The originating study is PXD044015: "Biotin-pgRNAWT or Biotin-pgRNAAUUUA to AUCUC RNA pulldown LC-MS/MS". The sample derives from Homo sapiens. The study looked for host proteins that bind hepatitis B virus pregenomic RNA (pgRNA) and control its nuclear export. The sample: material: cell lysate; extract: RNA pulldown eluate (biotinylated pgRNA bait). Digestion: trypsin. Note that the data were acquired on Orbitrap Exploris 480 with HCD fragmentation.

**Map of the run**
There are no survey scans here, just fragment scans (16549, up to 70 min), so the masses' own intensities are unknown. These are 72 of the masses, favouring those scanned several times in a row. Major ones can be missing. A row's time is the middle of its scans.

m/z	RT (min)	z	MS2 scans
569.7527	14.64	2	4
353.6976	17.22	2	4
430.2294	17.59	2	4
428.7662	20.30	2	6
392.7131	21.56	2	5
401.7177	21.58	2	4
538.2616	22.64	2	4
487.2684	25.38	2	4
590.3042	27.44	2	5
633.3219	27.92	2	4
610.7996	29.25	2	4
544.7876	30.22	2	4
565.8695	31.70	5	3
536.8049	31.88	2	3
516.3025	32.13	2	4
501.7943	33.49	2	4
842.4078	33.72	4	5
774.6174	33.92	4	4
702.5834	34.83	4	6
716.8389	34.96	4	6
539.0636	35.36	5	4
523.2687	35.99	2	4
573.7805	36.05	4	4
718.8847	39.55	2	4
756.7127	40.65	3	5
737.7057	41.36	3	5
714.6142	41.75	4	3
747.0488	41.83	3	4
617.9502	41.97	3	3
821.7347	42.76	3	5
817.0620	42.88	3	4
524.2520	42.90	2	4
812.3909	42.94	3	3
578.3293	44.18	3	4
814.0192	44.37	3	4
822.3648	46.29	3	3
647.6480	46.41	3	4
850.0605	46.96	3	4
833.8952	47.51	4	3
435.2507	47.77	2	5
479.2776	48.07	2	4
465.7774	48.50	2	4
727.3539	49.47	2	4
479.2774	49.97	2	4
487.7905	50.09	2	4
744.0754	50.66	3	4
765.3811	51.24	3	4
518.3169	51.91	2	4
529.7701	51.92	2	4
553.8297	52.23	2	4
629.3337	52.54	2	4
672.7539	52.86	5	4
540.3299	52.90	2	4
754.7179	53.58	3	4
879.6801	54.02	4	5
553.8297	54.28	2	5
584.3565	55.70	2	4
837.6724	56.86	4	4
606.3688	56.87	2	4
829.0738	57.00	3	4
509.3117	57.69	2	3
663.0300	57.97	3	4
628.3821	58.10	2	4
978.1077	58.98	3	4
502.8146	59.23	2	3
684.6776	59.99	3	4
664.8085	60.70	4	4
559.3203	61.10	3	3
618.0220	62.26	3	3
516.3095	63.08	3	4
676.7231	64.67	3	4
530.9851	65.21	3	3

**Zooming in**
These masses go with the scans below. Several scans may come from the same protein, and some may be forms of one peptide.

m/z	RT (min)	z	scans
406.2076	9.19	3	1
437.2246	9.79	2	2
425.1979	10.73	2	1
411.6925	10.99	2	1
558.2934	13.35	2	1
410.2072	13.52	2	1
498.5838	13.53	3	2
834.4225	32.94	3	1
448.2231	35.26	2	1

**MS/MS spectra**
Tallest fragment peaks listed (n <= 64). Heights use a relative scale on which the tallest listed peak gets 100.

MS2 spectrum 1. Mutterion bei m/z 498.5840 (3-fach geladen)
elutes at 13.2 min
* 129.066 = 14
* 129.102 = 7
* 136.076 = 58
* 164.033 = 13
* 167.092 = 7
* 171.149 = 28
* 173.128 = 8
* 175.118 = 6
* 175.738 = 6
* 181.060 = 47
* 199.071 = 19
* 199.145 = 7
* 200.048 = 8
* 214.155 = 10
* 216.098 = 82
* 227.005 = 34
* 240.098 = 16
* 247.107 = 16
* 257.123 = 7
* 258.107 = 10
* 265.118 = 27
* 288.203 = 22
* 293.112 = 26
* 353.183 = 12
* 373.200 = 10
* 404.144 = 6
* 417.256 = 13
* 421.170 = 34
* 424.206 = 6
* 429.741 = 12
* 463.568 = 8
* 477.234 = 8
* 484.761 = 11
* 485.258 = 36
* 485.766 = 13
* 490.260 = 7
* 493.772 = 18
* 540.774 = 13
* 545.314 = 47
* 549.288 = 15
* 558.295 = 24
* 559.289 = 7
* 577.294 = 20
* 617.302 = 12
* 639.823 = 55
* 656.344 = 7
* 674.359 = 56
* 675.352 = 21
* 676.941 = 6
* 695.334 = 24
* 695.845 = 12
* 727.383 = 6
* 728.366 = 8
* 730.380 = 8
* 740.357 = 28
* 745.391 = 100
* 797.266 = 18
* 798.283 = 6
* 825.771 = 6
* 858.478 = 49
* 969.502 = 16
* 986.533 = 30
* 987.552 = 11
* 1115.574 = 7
Peak assignments: 417.256 = y3 +NRK, 545.314 = y4 +Q, 674.359 = y5 +E, 745.391 = y6 +A, 373.200 = y6(2+), 858.478 = y7 +L, 429.741 = y7(2+), 986.533 = y8 +Q, 493.772 = y8(2+), 1115.574 = y9 +E, 558.295 = y9(2+), 639.823 = y10(2+) +Y, 216.098 = b2 +SQ, 129.102 = y1-18, 656.344 = y5-18, 727.383 = y6-18, 728.366 = y6-17, 969.502 = y8-17, 484.761 = y8-18(2+), 485.258 = y8-17(2+), 549.288 = y9-18(2+), 695.334 = y11-17(2+), 199.071 = b2-17, 240.098 = int. EQ-18, 258.107 = int. EQ, 265.118 = int. YE-28, 293.112 = int. YE, 421.170 = int. QYE, 136.076 = Y immonium
Proposed peptide: SQYEQLAEQNRK
Estimated confidence: firm, 99%
Source protein: Keratin, type I cytoskeletal 10 (KRT10, P13645) (or a close relative), a common contaminant
Likely co-fragmented peptide: AGQYSSDLR [z=2] - 129.066 = b2, 175.118 = y1, 257.123 = b3, 288.203 = y2, 490.260 = y4, 577.294 = y5, 740.357 = y6

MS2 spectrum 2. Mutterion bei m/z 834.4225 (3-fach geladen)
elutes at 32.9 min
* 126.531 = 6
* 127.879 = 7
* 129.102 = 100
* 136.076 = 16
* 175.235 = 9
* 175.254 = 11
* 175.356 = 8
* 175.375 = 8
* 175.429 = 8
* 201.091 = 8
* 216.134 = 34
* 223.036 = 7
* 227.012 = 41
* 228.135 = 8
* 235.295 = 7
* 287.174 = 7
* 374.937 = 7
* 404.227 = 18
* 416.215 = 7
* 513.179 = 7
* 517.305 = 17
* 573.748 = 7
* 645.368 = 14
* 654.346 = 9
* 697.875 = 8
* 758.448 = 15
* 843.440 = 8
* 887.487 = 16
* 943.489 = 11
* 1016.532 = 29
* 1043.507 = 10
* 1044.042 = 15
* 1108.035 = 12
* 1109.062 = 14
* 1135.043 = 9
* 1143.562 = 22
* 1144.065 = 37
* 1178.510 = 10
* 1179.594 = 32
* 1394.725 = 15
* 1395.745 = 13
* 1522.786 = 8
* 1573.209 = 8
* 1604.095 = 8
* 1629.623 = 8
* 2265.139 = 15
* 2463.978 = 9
Peak assignments: 404.227 = y4, 517.305 = y5 +I, 645.368 = y6 +Q, 758.448 = y7 +L, 887.487 = y8 +E, 1016.532 = y9 +E, 1179.594 = y10 +Y, 654.346 = y11(2+) +K, 1394.725 = y12 +S, 697.875 = y12(2+), 1522.786 = y13 +Q, 843.440 = y14(2+) +Y, 943.489 = y16(2+) +SL, 1043.507 = y18(2+) +AE, 1108.035 = y19(2+) +E, 1143.562 = y20(2+) +A, 216.134 = b2 +SK, 287.174 = b3 +A, 416.215 = b4 +E, 1135.043 = y20-17(2+), 136.076 = Y immonium, 1144.065 = y20(2+) iso1
Proposed peptide: SKAEAESLYQSKYEELQITAGR
Estimated confidence: firm, 99%
Source protein: Keratin, type II cytoskeletal 1 (KRT1, P04264) (or a close relative), a common contaminant

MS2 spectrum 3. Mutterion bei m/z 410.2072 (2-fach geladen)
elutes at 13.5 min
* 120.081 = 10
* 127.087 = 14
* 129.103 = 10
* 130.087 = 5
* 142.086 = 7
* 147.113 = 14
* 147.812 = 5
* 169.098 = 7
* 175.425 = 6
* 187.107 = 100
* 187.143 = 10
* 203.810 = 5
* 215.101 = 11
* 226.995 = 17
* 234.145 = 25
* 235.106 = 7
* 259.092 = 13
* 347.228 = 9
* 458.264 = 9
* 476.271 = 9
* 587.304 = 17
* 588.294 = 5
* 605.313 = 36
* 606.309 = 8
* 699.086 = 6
Peak assignments: 147.113 = y1 +K, 234.145 = y2 +S, 347.228 = y3 +L, 476.271 = y4 +E, 605.313 = y5 +E, 215.101 = b2 +VD, 129.103 = y1-18, 130.087 = y1-17, 458.264 = y4-18, 587.304 = y5-18, 588.294 = y5-17, 187.107 = a2, 259.092 = int. EE
Proposed peptide: VDEELSK
Estimated confidence: firm, 99%
Source protein: Lon protease homolog, mitochondrial (LONP1, P36776) (or a close relative)

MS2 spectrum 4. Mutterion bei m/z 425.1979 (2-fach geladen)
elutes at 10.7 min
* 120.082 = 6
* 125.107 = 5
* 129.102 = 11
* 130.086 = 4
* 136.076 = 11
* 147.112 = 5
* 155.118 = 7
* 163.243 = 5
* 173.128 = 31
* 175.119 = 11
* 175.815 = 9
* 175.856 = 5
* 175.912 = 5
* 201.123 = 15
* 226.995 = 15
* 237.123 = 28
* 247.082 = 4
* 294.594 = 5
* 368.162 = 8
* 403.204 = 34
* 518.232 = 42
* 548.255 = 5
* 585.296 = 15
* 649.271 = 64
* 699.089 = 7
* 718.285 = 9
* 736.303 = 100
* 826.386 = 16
Peak assignments: 175.119 = y1 +R, 403.204 = y3 +NN, 518.232 = y4 +D, 649.271 = y5 +M, 736.303 = y6 +S, 201.123 = b2 +LS, 173.128 = a2
Proposed peptide: LSMDNNR
Estimated confidence: firm, 99%
Source protein: Keratin, type II cytoskeletal 1 (KRT1, P04264) (or a close relative), a common contaminant

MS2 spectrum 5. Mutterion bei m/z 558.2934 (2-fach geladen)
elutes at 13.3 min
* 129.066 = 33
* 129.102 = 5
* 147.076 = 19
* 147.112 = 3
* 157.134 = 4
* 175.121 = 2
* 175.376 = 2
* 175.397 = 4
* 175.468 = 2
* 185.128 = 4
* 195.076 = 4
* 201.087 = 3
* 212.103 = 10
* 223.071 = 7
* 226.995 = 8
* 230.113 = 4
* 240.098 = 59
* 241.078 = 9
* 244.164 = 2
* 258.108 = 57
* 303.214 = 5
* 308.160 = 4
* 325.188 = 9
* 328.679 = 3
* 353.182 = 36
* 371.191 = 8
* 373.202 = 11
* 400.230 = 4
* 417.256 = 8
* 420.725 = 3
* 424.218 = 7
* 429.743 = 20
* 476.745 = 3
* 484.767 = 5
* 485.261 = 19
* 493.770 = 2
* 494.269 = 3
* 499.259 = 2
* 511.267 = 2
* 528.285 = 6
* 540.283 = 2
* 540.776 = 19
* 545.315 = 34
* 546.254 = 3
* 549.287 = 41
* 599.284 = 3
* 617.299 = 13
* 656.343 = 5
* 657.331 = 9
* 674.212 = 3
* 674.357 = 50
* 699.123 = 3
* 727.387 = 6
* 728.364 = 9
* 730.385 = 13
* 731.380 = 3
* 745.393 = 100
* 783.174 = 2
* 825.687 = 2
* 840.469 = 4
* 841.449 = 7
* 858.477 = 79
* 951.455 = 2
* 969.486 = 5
Against scan 1, this peptide measures about 378.16 Da lighter. The peaks in common include that scan's y3, y4, y5, y6, y6(2+), y7, y7(2+) and y8(2+).
Peak assignments: 147.112 = y1 +K, 303.214 = y2 +R, 417.256 = y3 +N, 545.315 = y4 +Q, 674.357 = y5 +E, 745.393 = y6 +A, 373.202 = y6(2+), 858.477 = y7 +L, 429.743 = y7(2+), 493.770 = y8(2+) +Q, 258.108 = b2 +EQ, 371.191 = b3 +L, 129.102 = y1-18, 400.230 = y3-17, 528.285 = y4-17, 656.343 = y5-18, 657.331 = y5-17, 328.679 = y5-18(2+), 727.387 = y6-18, 728.364 = y6-17, 840.469 = y7-18, 841.449 = y7-17, 484.767 = y8-18(2+), 485.261 = y8-17(2+), 240.098 = b2-18, 353.182 = b3-18, 424.218 = b4-18, 951.455 = b8-18, 230.113 = a2, 549.287 = parent-18(2+), 157.134 = int. LA-28, 185.128 = int. LA, 201.087 = int. AE, 494.269 = y8(2+) iso1
Proposed peptide: EQLAEQNRK
Estimated confidence: firm, 99%
Source protein: Keratin, type I cytoskeletal 10 (KRT10, P13645) (or a close relative), a common contaminant

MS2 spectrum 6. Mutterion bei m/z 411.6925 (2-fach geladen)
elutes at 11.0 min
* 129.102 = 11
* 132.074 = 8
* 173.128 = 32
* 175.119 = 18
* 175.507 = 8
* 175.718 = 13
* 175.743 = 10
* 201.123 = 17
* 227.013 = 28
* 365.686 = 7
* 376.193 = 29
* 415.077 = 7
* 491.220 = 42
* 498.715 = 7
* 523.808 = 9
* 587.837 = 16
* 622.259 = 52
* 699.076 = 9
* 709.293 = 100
Peak assignments: 175.119 = y1 +R, 376.193 = y3 +NS, 491.220 = y4 +D, 622.259 = y5 +M, 709.293 = y6 +S, 201.123 = b2 +LS, 173.128 = a2
Proposed peptide: LSMDNSR
Estimated confidence: firm, 99%
Source protein: Keratin, type II cytoskeletal 2 epidermal (KRT2, P35908) (or a close relative), a common contaminant

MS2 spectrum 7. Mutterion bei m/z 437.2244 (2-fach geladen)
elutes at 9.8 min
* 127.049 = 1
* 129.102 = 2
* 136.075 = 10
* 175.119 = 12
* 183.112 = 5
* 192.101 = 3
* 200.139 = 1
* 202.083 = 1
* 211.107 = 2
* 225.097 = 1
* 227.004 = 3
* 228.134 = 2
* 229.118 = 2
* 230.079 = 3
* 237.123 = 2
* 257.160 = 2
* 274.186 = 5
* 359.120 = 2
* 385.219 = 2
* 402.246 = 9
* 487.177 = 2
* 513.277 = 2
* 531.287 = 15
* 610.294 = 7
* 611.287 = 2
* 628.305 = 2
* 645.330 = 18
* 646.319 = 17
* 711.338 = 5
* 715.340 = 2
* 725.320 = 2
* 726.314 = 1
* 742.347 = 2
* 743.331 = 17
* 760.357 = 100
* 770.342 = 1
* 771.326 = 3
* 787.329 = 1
Peak assignments: 175.119 = y1 +R, 531.287 = y5, 645.330 = y6 +N, 760.357 = y7 +D, 229.118 = b2 +LD, 513.277 = y5-18, 742.347 = y7-18, 743.331 = y7-17, 211.107 = b2-18, 202.083 = int. DN-28, 230.079 = int. DN
Proposed peptide: LDNVGEAR
Estimated confidence: firm, 99%
Source protein: Voltage-gated delayed rectifier potassium channel KCNH1 (KCNH1, O95259)

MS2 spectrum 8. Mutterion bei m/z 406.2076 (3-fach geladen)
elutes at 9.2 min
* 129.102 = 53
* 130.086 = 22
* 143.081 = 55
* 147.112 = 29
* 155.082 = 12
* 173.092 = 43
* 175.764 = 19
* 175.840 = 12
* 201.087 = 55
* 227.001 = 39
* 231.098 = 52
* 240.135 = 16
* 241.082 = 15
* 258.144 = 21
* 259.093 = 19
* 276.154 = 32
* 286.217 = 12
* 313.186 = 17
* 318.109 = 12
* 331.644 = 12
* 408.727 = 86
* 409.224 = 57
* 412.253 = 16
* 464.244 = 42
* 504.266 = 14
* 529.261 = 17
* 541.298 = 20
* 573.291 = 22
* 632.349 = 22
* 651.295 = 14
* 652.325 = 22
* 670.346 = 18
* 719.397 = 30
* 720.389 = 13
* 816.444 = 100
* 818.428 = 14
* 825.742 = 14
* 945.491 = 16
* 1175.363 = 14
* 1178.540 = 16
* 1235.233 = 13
Peak assignments: 147.112 = y1 +K, 276.154 = y2 +E, 504.266 = y4 +VE, 632.349 = y5 +K, 719.397 = y6 +S, 816.444 = y7 +P, 408.727 = y7(2+), 945.491 = y8 +E, 573.291 = y10(2+) +AE, 143.081 = b2 +AA, 129.102 = y1-18, 130.086 = y1-17, 258.144 = y2-18, 464.244 = y8-18(2+), 529.261 = y9-17(2+), 173.092 = int. AE-28, 201.087 = int. AE, 231.098 = int. EE-28, 241.082 = int. EE-18, 259.093 = int. EE, 313.186 = int. PSK, 412.253 = int. PSKV, 541.298 = int. PSKVE
Proposed peptide: AAEEPSKVEEK
Estimated confidence: firm, 99%
Source protein: Myristoylated alanine-rich C-kinase substrate (MARCKS, P29966)

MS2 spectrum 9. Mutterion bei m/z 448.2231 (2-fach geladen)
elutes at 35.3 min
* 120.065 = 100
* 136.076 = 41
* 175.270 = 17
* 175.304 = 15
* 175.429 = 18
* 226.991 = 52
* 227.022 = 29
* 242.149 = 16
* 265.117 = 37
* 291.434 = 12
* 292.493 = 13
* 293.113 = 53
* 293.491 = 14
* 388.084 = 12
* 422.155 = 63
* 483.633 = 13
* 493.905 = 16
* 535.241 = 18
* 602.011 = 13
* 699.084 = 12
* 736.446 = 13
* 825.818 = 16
Peak assignments: 120.065 = y1 +T, 293.113 = b2 +YE, 422.155 = b3 +E, 535.241 = b4 +L, 265.117 = a2, 242.149 = int. LQ, 136.076 = Y immonium
Proposed peptide: YEELQIT
Estimated confidence: good, 95%
Source protein: Keratin, type II cytoskeletal 1 (KRT1, P04264) (or a close relative), a common contaminant

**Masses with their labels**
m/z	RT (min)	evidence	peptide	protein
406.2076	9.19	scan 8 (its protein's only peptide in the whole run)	AAEEPSKVEEK	MARCKS (rests on one peptide)
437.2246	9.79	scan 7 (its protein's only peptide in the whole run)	LDNVGEAR	KCNH1 (rests on one peptide)
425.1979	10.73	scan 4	LSMDNNR	KRT1 (or a close relative), a contaminant
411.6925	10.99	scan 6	LSMDNSR	KRT2 (or a close relative), a contaminant
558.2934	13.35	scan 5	EQLAEQNRK	KRT10 (or a close relative), a contaminant
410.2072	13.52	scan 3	VDEELSK	LONP1 (or a close relative)
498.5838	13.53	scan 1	SQYEQLAEQNRK	KRT10 (or a close relative), a contaminant
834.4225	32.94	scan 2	SKAEAESLYQSKYEELQITAGR	KRT1 (or a close relative), a contaminant
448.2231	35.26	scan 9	YEELQIT	KRT1 (or a close relative), a contaminant

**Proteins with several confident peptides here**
- Scans 1 and 5: 2 peptides of Keratin, type I cytoskeletal 10 (KRT10, P13645), a common contaminant. These scans cover residues 323-334 of its 584 residues.
- Scans 2, 4 and 9: 3 peptides of Keratin, type II cytoskeletal 1 (KRT1, P04264), a common contaminant. These scans cover residues 337-343 and 365-386 of its 644 residues. 2 of the peptides could also come from a close relative.